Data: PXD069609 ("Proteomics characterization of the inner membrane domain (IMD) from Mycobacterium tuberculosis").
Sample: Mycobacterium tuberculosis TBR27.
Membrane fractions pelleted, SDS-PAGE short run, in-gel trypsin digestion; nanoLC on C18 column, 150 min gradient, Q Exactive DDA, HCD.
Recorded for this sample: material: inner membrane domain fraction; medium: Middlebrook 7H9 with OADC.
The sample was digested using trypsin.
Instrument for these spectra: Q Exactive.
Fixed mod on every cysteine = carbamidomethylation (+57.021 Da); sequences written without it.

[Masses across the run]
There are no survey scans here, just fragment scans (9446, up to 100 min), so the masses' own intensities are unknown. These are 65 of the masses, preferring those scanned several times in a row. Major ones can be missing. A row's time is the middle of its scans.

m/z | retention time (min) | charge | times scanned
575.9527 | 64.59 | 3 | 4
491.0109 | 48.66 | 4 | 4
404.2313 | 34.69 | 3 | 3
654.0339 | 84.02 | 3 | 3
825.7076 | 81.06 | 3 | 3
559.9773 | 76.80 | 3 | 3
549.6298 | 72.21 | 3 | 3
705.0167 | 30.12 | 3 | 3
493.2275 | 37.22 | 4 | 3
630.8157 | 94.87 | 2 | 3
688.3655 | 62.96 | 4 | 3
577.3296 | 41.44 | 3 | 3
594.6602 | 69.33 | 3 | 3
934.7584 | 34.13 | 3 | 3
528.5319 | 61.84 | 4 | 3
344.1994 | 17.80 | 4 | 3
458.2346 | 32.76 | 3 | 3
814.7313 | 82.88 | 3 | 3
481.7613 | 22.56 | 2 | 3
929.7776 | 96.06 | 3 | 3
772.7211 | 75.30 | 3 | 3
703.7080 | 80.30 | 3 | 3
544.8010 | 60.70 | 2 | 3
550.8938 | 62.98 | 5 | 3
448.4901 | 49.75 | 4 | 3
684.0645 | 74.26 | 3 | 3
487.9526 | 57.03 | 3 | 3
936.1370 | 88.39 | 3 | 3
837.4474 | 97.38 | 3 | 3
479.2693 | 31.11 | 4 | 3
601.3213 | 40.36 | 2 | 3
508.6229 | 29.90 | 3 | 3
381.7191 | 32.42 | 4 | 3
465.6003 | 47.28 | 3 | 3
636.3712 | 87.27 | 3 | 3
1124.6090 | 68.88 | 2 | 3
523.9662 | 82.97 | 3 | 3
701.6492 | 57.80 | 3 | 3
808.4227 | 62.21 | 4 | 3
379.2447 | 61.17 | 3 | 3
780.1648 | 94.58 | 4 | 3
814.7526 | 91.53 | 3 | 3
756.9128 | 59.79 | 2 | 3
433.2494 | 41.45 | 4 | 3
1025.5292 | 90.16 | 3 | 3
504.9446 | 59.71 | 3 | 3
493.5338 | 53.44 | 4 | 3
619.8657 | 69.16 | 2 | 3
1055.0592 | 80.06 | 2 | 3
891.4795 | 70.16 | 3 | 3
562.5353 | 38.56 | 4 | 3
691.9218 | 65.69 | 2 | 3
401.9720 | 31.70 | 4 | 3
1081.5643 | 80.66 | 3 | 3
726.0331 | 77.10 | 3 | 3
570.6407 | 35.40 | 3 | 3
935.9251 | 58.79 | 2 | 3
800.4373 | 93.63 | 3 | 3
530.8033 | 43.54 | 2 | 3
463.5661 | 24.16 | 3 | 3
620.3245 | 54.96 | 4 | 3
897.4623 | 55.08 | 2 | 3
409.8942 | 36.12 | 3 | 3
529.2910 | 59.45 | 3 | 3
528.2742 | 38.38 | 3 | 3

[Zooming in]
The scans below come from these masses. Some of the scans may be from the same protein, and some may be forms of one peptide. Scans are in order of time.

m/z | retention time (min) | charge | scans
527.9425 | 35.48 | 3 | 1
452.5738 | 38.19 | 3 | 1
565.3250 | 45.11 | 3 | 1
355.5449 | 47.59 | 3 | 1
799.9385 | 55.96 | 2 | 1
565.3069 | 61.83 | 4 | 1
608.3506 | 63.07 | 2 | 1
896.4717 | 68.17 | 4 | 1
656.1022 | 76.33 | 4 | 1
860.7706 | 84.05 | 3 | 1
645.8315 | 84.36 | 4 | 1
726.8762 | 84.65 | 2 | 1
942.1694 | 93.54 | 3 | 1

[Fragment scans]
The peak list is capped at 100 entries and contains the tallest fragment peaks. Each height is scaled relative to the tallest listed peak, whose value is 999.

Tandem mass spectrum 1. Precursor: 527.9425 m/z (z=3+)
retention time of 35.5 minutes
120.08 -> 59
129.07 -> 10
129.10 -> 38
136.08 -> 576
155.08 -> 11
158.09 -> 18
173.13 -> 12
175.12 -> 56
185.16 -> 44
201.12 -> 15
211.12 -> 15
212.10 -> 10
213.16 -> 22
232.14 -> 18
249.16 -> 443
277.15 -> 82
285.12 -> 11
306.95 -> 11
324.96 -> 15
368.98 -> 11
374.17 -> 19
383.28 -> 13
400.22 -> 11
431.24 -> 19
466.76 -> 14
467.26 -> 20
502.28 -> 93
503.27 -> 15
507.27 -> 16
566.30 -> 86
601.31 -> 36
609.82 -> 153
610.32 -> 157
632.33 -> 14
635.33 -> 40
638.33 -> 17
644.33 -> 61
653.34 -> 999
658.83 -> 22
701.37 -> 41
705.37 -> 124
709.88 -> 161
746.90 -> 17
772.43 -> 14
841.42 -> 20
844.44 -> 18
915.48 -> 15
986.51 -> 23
Matched peaks:
175.12 y1
232.14 y2
507.27 y5
705.37 y7
431.24 y8^2+
466.76 y9^2+
502.28 y10^2+
566.30 y11^2+
609.82 y12^2+
653.34 y13^2+
709.88 y14^2+
277.15 b2
158.09 y1-NH3
844.44 y8-NH3
915.48 y9-NH3
986.51 y10-NH3
601.31 y12-NH3^2+
644.33 y13-H2O^2+
701.37 y14-NH3^2+
249.16 a2
129.07 int(GA)
173.13 int(LS-CO)
201.12 int(LS)
374.17 int(SSQA)
120.08 F immonium
136.08 Y immonium
610.32 y12^2+ M+1
Potential peptides:
1. YLSSQAARPTGAFGR	99%

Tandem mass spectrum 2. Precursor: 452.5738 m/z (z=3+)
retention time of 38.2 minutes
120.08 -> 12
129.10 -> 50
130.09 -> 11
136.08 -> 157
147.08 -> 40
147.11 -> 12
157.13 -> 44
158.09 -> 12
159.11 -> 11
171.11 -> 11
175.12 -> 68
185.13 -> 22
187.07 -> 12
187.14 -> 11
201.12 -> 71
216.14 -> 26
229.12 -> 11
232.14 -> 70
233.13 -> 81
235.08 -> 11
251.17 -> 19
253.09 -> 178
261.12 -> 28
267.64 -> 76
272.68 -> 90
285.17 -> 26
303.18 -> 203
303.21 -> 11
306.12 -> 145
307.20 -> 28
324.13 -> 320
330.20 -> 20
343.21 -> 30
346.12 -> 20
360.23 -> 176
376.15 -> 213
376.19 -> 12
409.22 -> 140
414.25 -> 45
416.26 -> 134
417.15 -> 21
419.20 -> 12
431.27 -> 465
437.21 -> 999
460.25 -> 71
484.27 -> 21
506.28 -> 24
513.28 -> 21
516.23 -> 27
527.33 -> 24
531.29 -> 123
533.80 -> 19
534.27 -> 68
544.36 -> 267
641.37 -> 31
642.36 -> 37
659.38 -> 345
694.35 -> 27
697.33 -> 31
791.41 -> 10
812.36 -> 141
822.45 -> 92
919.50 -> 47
Matched peaks:
147.11 y1
303.21 y2
360.23 y3
431.27 y4
216.14 y4^2+
544.36 y5
272.68 y5^2+
659.38 y6
330.20 y6^2+
822.45 y7
919.50 y8
460.25 y8^2+
253.09 b2
324.13 b3
437.21 b4
534.27 b5
267.64 b5^2+
697.33 b6
812.36 b7
129.10 y1-H2O
130.09 y1-NH3
343.21 y3-NH3
414.25 y4-NH3
527.33 y5-NH3
641.37 y6-H2O
642.36 y6-NH3
235.08 b2-H2O
306.12 b3-H2O
419.20 b4-H2O
409.22 a4
157.13 int(AL-CO)
185.13 int(AL)
187.07 int(DA)
201.12 int(DL-CO)
229.12 int(DL)
233.13 int(PY-CO)
261.12 int(PY)
285.17 int(AGR)
376.15 int(PYD)
136.08 Y immonium
Potential peptides:
1. HDALPYDLAGRK	99%

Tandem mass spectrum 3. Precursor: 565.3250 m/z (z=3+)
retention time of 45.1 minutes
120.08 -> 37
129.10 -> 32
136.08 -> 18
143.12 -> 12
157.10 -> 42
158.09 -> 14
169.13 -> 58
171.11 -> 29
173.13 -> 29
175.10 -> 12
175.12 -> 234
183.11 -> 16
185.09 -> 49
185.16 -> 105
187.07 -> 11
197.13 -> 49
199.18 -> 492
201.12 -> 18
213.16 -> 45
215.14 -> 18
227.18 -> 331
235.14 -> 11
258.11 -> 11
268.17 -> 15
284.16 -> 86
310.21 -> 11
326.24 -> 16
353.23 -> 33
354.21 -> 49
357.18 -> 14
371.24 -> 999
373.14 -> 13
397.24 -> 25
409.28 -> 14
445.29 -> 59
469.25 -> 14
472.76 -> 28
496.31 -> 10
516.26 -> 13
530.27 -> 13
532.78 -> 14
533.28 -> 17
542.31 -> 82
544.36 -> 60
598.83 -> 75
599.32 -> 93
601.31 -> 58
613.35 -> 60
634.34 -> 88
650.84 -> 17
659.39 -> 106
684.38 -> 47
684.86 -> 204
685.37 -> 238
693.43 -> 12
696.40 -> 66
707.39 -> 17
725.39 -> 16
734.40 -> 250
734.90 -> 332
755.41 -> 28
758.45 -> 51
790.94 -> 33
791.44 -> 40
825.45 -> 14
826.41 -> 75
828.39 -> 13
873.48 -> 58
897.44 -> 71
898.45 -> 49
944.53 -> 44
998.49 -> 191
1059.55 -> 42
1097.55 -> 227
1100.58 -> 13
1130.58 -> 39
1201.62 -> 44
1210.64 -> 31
Matched peaks:
175.12 y1
371.24 y3
696.40 y6
825.45 y7
598.83 y11^2+
634.34 y12^2+
684.86 y13^2+
734.40 y14^2+
790.94 y15^2+
227.18 b2
326.24 b3
158.09 y1-NH3
353.23 y3-H2O
354.21 y3-NH3
469.25 y4-NH3
725.39 y14-H2O^2+
409.28 b4-H2O
199.18 a2
169.13 int(PV-CO)
173.13 int(VT-CO)
183.11 int(VT-H2O)
185.16 int(LV-CO)
197.13 int(PV)
201.12 int(VT)
213.16 int(LV)
599.32 y11^2+ M+1
685.37 y13^2+ M+1
734.90 y14^2+ M+1
791.44 y15^2+ M+1
Potential peptides:
1. LLVTAGGTREPIDPVR	99%
Probably mixed in: SPVIVAADADVDVAAKR/3 at m/z 566.31, with b2 185.09, b3 284.16, b4 397.24, y4 445.29, b5 496.31, y5 544.36, y6 659.39, y7 758.45, y8 873.48, y9 944.53, y10 1059.55, y11 1130.58, y12 1201.62

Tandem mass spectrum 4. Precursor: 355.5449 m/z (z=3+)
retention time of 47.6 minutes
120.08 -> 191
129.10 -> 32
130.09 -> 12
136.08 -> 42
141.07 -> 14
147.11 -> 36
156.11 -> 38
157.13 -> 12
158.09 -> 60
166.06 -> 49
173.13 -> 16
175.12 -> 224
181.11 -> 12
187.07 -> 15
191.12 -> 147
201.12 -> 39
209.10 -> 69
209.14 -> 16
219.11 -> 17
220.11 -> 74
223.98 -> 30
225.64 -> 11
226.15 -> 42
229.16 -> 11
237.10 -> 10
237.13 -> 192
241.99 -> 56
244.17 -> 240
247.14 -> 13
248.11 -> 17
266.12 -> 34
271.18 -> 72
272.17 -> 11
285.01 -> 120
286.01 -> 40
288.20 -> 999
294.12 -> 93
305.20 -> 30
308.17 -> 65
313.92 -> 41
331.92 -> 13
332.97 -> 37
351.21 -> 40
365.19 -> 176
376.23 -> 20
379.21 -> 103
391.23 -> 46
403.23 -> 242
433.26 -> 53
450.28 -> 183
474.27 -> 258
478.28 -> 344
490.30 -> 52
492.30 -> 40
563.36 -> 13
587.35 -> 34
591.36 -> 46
Matched peaks:
175.12 y1
288.20 y2
403.23 y3
474.27 y4
587.35 y5
237.13 b2
308.17 b3
365.19 b4
478.28 b5
591.36 b6
158.09 y1-NH3
271.18 y2-NH3
209.14 a2
450.28 a5
563.36 a6
181.11 int(HA-CO)
187.07 int(AD)
209.10 int(HA)
266.12 int(HAG)
379.21 int(HAGL)
Potential peptides:
1. VHAGLLADLR	99%

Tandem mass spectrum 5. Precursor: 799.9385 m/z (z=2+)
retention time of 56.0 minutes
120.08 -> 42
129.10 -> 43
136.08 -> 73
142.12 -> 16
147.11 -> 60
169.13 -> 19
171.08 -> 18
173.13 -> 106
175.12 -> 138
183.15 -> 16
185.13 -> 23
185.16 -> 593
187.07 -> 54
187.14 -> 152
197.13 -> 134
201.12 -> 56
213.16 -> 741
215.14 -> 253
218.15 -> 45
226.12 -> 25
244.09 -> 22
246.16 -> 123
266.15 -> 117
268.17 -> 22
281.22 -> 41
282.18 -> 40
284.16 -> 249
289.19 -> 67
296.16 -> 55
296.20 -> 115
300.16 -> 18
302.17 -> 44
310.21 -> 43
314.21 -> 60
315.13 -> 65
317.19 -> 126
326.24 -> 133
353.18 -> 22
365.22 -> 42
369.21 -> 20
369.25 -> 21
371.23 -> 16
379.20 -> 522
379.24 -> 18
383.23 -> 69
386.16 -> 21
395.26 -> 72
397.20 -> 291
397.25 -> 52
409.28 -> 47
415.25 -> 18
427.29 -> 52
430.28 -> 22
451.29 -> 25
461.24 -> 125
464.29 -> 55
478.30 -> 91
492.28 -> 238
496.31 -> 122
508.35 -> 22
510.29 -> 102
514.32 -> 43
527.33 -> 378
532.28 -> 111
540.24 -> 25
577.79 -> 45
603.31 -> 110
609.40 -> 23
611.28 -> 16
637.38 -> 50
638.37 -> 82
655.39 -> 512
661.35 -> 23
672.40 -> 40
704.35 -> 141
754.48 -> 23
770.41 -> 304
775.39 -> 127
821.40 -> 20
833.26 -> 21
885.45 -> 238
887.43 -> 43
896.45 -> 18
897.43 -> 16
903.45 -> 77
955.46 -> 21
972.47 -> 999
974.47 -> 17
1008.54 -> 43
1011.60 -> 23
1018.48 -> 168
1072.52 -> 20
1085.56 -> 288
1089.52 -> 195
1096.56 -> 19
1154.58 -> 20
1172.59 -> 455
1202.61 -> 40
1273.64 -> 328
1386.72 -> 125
Matched peaks:
175.12 y1
246.16 y2
317.19 y3
430.28 y4
527.33 y5
655.39 y6
770.41 y7
885.45 y8
972.47 y9
1085.56 y10
1172.59 y11
1273.64 y12
1386.72 y13
213.16 b2
326.24 b3
427.29 b4
514.32 b5
638.37 y6-NH3
1154.58 y11-H2O
577.79 y11-H2O^2+
409.28 b4-H2O
496.31 b5-H2O
609.40 b6-H2O
185.16 a2
173.13 int(SI-CO)
185.13 int(LA)
187.14 int(LT-CO)
197.13 int(LT-H2O)
201.12 int(SI)
215.14 int(LT)
226.12 int(QP)
244.09 int(DQ)
282.18 int(PLA)
284.16 int(LTS-H2O)
296.20 int(VLT-H2O)
302.17 int(LTS)
314.21 int(VLT)
415.25 int(LTSI)
Potential peptides:
1. LVLTSISDDQPLAAR	99%

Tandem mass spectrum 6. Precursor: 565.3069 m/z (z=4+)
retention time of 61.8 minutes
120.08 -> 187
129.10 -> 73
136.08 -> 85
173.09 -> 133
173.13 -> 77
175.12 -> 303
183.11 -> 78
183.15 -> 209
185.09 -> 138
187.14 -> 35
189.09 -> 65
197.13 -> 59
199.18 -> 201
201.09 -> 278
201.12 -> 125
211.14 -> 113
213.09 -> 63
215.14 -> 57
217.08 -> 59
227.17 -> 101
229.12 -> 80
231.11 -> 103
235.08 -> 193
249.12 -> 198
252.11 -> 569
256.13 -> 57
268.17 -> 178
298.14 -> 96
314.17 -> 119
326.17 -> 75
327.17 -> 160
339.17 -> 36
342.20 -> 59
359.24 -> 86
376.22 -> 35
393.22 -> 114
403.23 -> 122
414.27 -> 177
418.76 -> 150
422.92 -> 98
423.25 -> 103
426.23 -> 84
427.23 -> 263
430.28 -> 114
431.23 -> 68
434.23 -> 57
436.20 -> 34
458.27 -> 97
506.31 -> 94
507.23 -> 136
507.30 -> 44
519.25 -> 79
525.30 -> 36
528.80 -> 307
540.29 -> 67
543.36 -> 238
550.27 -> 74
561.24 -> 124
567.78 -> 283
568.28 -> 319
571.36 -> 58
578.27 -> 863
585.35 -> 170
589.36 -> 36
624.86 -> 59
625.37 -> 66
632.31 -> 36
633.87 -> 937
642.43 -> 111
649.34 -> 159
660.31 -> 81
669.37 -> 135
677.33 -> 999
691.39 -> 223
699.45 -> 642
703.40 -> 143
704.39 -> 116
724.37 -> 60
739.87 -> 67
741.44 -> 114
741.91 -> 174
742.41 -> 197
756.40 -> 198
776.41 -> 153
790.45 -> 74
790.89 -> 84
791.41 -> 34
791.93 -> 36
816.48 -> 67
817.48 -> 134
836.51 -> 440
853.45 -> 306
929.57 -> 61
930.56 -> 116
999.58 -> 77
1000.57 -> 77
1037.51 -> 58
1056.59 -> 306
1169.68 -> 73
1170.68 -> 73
Matched peaks:
175.12 y1
359.24 y3
430.28 y4
543.36 y5
642.43 y6
699.45 y7
836.51 y8
418.76 y8^2+
999.58 y9
1056.59 y10
528.80 y10^2+
1169.68 y11
585.35 y11^2+
633.87 y12^2+
422.92 y12^3+
691.39 y13^2+
741.91 y14^2+
252.11 b2
436.20 b4
507.23 b5
578.27 b6
677.33 b7
339.17 b7^2+
776.41 b8
235.08 b2-NH3
561.24 b6-NH3
660.31 b7-NH3
550.27 a6
649.34 a7
173.13 int(VT-CO)
183.11 int(VT-H2O)
183.15 int(PL-CO)
185.09 int(PS)
189.09 int(TD-CO)
201.12 int(VT)
211.14 int(PL)
213.09 int(DP)
217.08 int(TD)
256.13 int(PSA)
268.17 int(PLG)
326.17 int(DPL)
327.17 int(PSAA)
426.23 int(PSAAV)
431.23 int(PLGY)
525.30 int(PSAAVV)
568.28 int(PLGYH)
136.08 Y immonium
423.25 y12^3+ M+1
742.41 y14^2+ M+1
1000.57 y9 M+1
1170.68 y11 M+1
Potential peptides:
1. NHPSAAVVTDPLGYHGVLAALR	99%

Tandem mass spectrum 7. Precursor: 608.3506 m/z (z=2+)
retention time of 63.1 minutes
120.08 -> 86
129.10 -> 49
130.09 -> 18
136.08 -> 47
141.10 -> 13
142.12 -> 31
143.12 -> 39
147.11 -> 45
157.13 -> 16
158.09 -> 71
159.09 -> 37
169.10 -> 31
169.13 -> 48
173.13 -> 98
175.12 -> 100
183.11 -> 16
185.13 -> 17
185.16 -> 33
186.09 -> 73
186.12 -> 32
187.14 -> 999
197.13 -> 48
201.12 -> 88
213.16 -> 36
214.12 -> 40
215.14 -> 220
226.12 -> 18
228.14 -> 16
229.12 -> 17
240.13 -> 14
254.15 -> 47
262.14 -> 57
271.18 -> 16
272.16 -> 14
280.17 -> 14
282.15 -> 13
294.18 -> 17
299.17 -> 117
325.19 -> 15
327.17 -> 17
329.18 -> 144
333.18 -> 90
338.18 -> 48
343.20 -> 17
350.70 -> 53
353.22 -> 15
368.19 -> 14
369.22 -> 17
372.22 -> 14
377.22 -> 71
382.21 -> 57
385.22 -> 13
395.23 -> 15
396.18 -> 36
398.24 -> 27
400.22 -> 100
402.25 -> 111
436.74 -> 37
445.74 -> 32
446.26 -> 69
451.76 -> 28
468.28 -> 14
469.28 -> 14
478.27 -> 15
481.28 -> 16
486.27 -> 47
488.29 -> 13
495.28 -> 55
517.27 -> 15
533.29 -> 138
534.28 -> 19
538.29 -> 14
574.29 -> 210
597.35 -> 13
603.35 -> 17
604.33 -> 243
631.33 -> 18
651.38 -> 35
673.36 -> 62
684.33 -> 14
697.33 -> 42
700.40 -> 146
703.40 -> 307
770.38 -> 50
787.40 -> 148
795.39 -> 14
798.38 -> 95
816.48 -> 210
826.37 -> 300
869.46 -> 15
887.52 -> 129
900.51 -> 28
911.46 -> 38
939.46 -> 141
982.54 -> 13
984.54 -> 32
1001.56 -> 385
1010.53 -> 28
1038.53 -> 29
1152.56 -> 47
Matched peaks:
147.11 y1
262.14 y2
333.18 y3
446.26 y4
533.29 y5
604.33 y6
703.40 y7
816.48 y8
887.52 y9
1001.56 y10
215.14 b2
329.18 b3
400.22 b4
129.10 y1-H2O
130.09 y1-NH3
343.20 y7-H2O^2+
984.54 y10-NH3
197.13 b2-H2O
382.21 b4-H2O
187.14 a2
372.22 a4
157.13 int(AL-CO)
158.09 int(NA-CO)
173.13 int(SL-CO)
183.11 int(SL-H2O)
185.13 int(AL)
185.16 int(LV-CO)
186.09 int(NA)
201.12 int(SL)
213.16 int(LV)
228.14 int(IN)
254.15 int(ASL-H2O)
272.16 int(ASL)
299.17 int(INA)
398.24 int(NALV)
Potential peptides:
1. TINALVASLADK	99%
Probably mixed in: FRTEYEIVNVGDINR/3 at m/z 608.98, with y1 175.12, y3 402.25, y4 517.27, y5 574.29, y6 673.36, b5 697.33, y7 787.40, b6 826.37, b7 939.46, b8 1038.53, b9 1152.56

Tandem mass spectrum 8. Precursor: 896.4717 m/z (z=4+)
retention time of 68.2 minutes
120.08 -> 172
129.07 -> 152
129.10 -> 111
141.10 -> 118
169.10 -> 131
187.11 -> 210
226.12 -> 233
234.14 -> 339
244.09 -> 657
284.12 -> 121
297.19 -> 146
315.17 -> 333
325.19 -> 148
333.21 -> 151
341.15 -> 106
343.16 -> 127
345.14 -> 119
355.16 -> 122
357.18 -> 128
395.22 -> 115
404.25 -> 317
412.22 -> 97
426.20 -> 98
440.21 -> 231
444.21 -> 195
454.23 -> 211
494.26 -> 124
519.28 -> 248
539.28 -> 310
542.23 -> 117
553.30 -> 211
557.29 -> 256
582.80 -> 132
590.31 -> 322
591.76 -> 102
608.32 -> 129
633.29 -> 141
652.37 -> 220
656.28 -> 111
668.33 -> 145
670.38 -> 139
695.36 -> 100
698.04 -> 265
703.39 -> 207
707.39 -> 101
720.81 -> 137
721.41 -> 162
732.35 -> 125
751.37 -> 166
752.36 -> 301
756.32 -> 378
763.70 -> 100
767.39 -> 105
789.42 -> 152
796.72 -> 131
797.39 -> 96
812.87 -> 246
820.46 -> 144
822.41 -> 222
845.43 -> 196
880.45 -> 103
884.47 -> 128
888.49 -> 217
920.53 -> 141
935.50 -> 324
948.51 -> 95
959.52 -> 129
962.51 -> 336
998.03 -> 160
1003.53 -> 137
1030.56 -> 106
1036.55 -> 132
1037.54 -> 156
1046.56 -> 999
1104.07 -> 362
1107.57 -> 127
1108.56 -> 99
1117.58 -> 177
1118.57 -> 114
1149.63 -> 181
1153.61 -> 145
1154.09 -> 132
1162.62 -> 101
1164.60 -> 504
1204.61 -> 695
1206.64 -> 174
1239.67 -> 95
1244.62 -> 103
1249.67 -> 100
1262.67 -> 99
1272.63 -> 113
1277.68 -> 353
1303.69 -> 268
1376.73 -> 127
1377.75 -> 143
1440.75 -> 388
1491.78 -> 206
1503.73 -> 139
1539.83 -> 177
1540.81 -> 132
Matched peaks:
234.14 y2
333.21 y3
404.25 y4
519.28 y5
590.31 y6
703.39 y7
959.52 y9
1030.56 y10
1117.58 y11
1204.61 y12
1303.69 y13
1440.75 y14
1539.83 y15
884.47 y17^2+
962.51 y19^2+
998.03 y20^2+
1046.56 y21^2+
698.04 y21^3+
1104.07 y22^2+
1153.61 y23^2+
129.07 b2
244.09 b3
343.16 b4
444.21 b5
557.29 b6
670.38 b7
935.50 b10
1036.55 b11
1107.57 b12
1164.60 b13
582.80 b13^2+
1277.68 b14
1376.73 b15
1491.78 b16
129.10 y1-H2O
1037.54 y21-H2O^2+
426.20 b5-H2O
539.28 b6-H2O
315.17 a4
141.10 int(PA-CO)
169.10 int(PA)
187.11 int(VS)
226.12 int(PAG)
284.12 int(DPA)
325.19 int(PAGV)
341.15 int(DPAG)
357.18 int(AGVE)
454.23 int(PAGVE)
553.30 int(PAGVEV)
1108.56 b12 M+1
1154.09 y23^2+ M+1
1377.75 b15 M+1
Potential peptides:
1. GADVTLIAGHTAGLVDPAGVEVVHVSSAQQLADAVSK	99%

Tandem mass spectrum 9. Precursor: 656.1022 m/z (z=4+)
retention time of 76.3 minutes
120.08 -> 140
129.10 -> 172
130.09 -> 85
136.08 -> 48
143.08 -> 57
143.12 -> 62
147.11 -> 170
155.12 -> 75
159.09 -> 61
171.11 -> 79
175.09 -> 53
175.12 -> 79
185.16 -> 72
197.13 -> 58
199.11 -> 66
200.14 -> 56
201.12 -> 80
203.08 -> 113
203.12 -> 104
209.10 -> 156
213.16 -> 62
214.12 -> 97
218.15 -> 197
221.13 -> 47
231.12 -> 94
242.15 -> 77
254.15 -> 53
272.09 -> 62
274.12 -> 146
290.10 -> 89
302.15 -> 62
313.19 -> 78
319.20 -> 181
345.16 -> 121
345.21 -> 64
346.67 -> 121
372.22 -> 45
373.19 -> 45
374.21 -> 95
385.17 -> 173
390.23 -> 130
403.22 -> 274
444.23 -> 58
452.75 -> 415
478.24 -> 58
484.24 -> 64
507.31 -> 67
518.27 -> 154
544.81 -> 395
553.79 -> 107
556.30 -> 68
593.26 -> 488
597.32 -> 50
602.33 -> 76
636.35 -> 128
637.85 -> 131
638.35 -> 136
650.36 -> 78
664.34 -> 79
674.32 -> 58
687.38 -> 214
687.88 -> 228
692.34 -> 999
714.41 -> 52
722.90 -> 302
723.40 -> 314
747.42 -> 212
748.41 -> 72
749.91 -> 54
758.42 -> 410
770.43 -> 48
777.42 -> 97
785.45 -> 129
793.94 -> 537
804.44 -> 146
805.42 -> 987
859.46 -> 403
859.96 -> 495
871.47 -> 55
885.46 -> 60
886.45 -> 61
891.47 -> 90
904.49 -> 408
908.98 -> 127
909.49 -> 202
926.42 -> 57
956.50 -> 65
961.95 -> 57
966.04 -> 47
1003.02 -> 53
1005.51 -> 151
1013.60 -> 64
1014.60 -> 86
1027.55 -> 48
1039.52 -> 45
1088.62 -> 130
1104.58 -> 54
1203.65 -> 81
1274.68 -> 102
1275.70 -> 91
Matched peaks:
147.11 y1
218.15 y2
319.20 y3
390.23 y4
785.45 y8
1088.62 y10
544.81 y10^2+
1203.65 y11
602.33 y11^2+
1274.68 y12
637.85 y12^2+
687.38 y13^2+
722.90 y14^2+
758.42 y15^2+
793.94 y16^2+
859.46 y17^2+
908.98 y18^2+
209.10 b2
478.24 b5
593.26 b6
692.34 b7
346.67 b7^2+
805.42 b8
403.22 b8^2+
904.49 b9
452.75 b9^2+
518.27 b10^2+
553.79 b11^2+
1003.02 b20^2+
129.10 y1-H2O
130.09 y1-NH3
200.14 y2-H2O
201.12 y2-NH3
372.22 y4-H2O
674.32 b7-H2O
664.34 a7
777.42 a8
143.08 int(AA)
143.12 int(AV-CO)
171.11 int(AV)
175.09 int(MA-CO)
185.16 int(VL-CO)
199.11 int(PT)
203.08 int(MA)
203.12 int(VM-CO)
213.16 int(VL)
214.12 int(AAA)
231.12 int(VM)
242.15 int(AAV)
274.12 int(MAA)
302.15 int(VMA)
313.19 int(AAAV)
345.16 int(MAAA)
373.19 int(VMAA)
385.17 int(PTAD)
484.24 int(PTADV)
597.32 int(PTADVL)
120.08 F immonium
638.35 y12^2+ M+1
687.88 y13^2+ M+1
723.40 y14^2+ M+1
859.96 y17^2+ M+1
909.49 y18^2+ M+1
1275.70 y12 M+1
Potential peptides:
1. HAPTADVLVMAAAVADFRPAQVATAK	99%
Probably mixed in: SSDLFSQVVNSGPGSFLAR/3 at m/z 656.66, with y1 175.12, b3 290.10, y6 650.36, y7 747.42, y8 804.44, y9 891.47, y10 1005.51, y11 1104.58

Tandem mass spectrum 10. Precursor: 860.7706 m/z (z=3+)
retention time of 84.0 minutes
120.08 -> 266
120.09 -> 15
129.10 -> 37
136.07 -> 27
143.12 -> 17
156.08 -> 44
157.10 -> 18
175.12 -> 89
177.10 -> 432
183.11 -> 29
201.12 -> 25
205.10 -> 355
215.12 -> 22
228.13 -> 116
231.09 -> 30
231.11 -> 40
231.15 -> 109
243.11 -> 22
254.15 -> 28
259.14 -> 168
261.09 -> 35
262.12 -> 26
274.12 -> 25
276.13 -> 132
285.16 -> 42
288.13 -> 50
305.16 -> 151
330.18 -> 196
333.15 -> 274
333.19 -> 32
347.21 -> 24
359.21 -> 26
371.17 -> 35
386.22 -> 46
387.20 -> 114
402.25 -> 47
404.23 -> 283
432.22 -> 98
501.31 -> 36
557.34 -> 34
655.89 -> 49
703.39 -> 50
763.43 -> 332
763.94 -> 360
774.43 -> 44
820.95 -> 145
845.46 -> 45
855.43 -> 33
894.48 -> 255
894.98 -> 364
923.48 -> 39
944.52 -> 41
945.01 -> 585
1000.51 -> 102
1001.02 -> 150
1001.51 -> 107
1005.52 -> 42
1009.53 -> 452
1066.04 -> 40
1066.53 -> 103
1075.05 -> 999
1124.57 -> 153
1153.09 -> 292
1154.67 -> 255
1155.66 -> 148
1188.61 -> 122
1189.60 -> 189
Matched peaks:
175.12 y1
402.25 y4
501.31 y5
703.39 y7
774.43 y8
845.46 y9
1154.67 y12
655.89 y13^2+
763.43 y15^2+
820.95 y16^2+
894.48 y17^2+
945.01 y18^2+
1009.53 y19^2+
1075.05 y20^2+
1124.57 y21^2+
1153.09 y22^2+
1188.61 y23^2+
205.10 b2
276.13 b3
333.15 b4
432.22 b5
215.12 y2-NH3
1000.51 y19-H2O^2+
1066.04 y20-H2O^2+
1066.53 y20-NH3^2+
177.10 a2
305.16 a4
404.23 a5
129.10 int(GV-CO)
157.10 int(GV)
228.13 int(AGV)
231.09 int(ET)
231.11 int(VM)
261.09 int(ME)
274.12 int(AAM)
288.13 int(GVM)
120.08 F immonium
763.94 y15^2+ M+1
894.98 y17^2+ M+1
1001.02 y19-H2O^2+ M+1
1001.51 y19-H2O^2+ M+2
1155.66 y12 M+1
Potential peptides:
1. GFAGVMETFDNTRPIVAAMAVGIGR	99%

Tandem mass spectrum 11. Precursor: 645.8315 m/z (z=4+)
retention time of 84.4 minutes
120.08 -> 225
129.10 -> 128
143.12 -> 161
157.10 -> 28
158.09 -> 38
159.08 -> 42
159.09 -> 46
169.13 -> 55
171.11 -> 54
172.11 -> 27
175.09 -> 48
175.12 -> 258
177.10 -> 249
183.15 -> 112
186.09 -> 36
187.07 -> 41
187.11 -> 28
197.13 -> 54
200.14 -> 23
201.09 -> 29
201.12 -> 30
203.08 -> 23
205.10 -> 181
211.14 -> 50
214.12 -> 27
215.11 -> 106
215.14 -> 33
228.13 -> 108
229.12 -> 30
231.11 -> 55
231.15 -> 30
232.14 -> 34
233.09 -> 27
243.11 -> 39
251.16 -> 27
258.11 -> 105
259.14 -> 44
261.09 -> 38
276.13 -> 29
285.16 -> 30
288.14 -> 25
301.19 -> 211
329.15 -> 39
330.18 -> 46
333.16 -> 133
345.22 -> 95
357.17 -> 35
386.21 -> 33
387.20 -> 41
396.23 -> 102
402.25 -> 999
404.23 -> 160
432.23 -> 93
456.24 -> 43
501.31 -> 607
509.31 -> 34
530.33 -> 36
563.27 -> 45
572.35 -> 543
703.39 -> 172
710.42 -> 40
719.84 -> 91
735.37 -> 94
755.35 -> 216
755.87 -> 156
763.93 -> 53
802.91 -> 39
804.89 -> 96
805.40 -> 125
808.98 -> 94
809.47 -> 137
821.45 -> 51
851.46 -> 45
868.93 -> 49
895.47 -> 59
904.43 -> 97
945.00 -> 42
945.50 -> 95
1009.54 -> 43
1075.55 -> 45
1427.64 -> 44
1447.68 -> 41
The same neutral mass as scan 10, at another charge and at about the same time. Shared peaks include scan 10's b4, b5, y1, y4, y5, y7, y18^2+ and y19^2+.
Matched peaks:
175.12 y1
232.14 y2
345.22 y3
402.25 y4
501.31 y5
251.16 y5^2+
572.35 y6
703.39 y7
945.00 y18^2+
1009.54 y19^2+
205.10 b2
276.13 b3
333.16 b4
432.23 b5
563.27 b6
158.09 y1-NH3
215.11 y2-NH3
177.10 a2
404.23 a5
129.10 int(GV-CO)
143.12 int(VA-CO)
157.10 int(GV)
171.11 int(VA)
175.09 int(AM-CO)
183.15 int(PI-CO)
203.08 int(AM)
211.14 int(PI)
228.13 int(AGV)
231.11 int(VM)
233.09 int(ME-CO)
261.09 int(ME)
288.14 int(GVM)
120.08 F immonium
945.50 y18^2+ M+1
Potential peptides:
1. GFAGVMETFDNTRPIVAAMAVGIGR	99%

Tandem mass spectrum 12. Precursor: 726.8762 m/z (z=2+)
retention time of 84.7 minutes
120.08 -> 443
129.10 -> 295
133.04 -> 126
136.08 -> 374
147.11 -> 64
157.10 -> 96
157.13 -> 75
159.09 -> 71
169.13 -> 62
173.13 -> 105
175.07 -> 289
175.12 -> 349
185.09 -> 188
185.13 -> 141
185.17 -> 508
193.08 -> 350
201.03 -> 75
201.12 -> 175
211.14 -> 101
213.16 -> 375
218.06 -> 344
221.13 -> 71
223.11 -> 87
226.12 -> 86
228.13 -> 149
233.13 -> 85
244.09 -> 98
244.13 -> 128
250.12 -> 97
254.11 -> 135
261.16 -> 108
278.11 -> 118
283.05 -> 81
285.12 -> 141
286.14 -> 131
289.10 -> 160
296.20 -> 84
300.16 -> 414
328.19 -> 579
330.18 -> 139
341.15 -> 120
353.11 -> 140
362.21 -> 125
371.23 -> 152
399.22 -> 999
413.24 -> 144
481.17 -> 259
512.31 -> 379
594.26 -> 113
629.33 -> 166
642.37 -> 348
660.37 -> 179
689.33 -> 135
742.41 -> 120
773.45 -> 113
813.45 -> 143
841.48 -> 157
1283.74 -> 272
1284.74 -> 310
Matched peaks:
193.08 y2
353.11 y3
481.17 y5
594.26 y6
213.16 b2
328.19 b3
399.22 b4
512.31 b5
175.07 y2-H2O
841.48 b8-H2O
185.17 a2
371.23 a4
286.14 int(VDA)
289.10 int(AGC)
300.16 int(DAI)
362.21 int(TFL)
120.08 F immonium
133.04 C(cam) immonium
Potential peptides:
1. IVDAIVTFLAGCSS	99%

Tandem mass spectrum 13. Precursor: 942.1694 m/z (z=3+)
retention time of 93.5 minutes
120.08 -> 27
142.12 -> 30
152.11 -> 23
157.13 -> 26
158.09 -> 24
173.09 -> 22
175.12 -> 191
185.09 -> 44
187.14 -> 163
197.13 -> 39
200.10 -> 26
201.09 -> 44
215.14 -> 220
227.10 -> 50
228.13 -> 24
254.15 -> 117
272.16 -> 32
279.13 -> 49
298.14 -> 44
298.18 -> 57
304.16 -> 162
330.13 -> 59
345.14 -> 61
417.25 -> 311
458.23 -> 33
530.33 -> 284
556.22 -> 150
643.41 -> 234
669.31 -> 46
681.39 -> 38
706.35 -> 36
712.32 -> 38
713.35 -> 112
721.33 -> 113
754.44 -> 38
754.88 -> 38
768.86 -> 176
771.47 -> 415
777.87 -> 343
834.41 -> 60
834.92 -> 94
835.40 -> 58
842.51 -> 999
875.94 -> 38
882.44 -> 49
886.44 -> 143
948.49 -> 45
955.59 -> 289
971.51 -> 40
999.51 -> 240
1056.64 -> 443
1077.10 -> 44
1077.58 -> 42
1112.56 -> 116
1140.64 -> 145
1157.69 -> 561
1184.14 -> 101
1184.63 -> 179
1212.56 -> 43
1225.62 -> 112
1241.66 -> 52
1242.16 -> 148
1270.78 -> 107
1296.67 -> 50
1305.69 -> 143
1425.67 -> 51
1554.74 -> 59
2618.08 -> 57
Matched peaks:
175.12 y1
304.16 y2
417.25 y3
530.33 y4
643.41 y5
771.47 y6
842.51 y7
955.59 y8
1056.64 y9
1157.69 y10
1270.78 y11
1140.64 y21^2+
1184.14 y22^2+
1241.66 y23^2+
1305.69 y25^2+
215.14 b2
272.16 b3
458.23 b5
886.44 b10
999.51 b11
1225.62 b13
1296.67 b14
713.35 b15^2+
1554.74 b16
777.87 b16^2+
834.41 b17^2+
158.09 y1-NH3
754.44 y6-NH3
197.13 b2-H2O
254.15 b3-H2O
712.32 b9-H2O
768.86 b16-H2O^2+
875.94 b18-H2O^2+
187.14 a2
173.09 int(EA-CO)
200.10 int(AQ)
201.09 int(EA)
227.10 int(PE)
298.14 int(PEA)
330.13 int(EAE)
345.14 int(TGAD)
556.22 int(PEAEE)
669.31 int(PEAEEI)
834.92 b17^2+ M+1
1184.63 y22^2+ M+1
1242.16 y23^2+ M+1
Potential peptides:
1. LTGADSGAGRLPEAEEITTLAQLLLER	99%

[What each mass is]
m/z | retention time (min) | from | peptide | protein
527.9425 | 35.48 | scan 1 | YLSSQAARPTGAFGR | Methyltransferase type 11 domain-containing protein (O07253)
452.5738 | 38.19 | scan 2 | HDALPYDLAGRK | coaBC
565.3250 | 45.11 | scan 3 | LLVTAGGTREPIDPVR | coaBC
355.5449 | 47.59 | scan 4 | VHAGLLADLR | purH
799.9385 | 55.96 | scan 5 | LVLTSISDDQPLAAR | Methyltransferase type 11 domain-containing protein (O07253)
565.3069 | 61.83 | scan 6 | NHPSAAVVTDPLGYHGVLAALR | purH
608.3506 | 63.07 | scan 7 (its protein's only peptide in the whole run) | TINALVASLADK | alkA (rests on one peptide)
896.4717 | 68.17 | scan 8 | GADVTLIAGHTAGLVDPAGVEVVHVSSAQQLADAVSK | coaBC
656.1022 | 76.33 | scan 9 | HAPTADVLVMAAAVADFRPAQVATAK | coaBC
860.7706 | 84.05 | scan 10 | GFAGVMETFDNTRPIVAAMAVGIGR | Acyl-CoA dehydrogenase (A0A045IAL2)
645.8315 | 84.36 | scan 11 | GFAGVMETFDNTRPIVAAMAVGIGR | Acyl-CoA dehydrogenase (A0A045IAL2)
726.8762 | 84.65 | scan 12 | IVDAIVTFLAGCSS | coaBC
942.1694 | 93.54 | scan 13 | LTGADSGAGRLPEAEEITTLAQLLLER | coaBC

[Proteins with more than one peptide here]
- Scans 1 and 5: 2 peptides of Methyltransferase type 11 domain-containing protein (Rv0329c, O07253). These scans cover residues 10-24 and 149-163 of its 208 residues.
- Scans 2, 3, 8, 9, 12 and 13: 6 peptides of Coenzyme A biosynthesis bifunctional protein CoaBC (coaBC, P9WNZ1). These scans cover residues 157-211, 233-295 and 405-418 of its 418 residues.
- Scans 4 and 6: 2 peptides of Bifunctional purine biosynthesis protein PurH (purH, P9WHM7). These scans cover residues 78-87 and 144-165 of its 523 residues.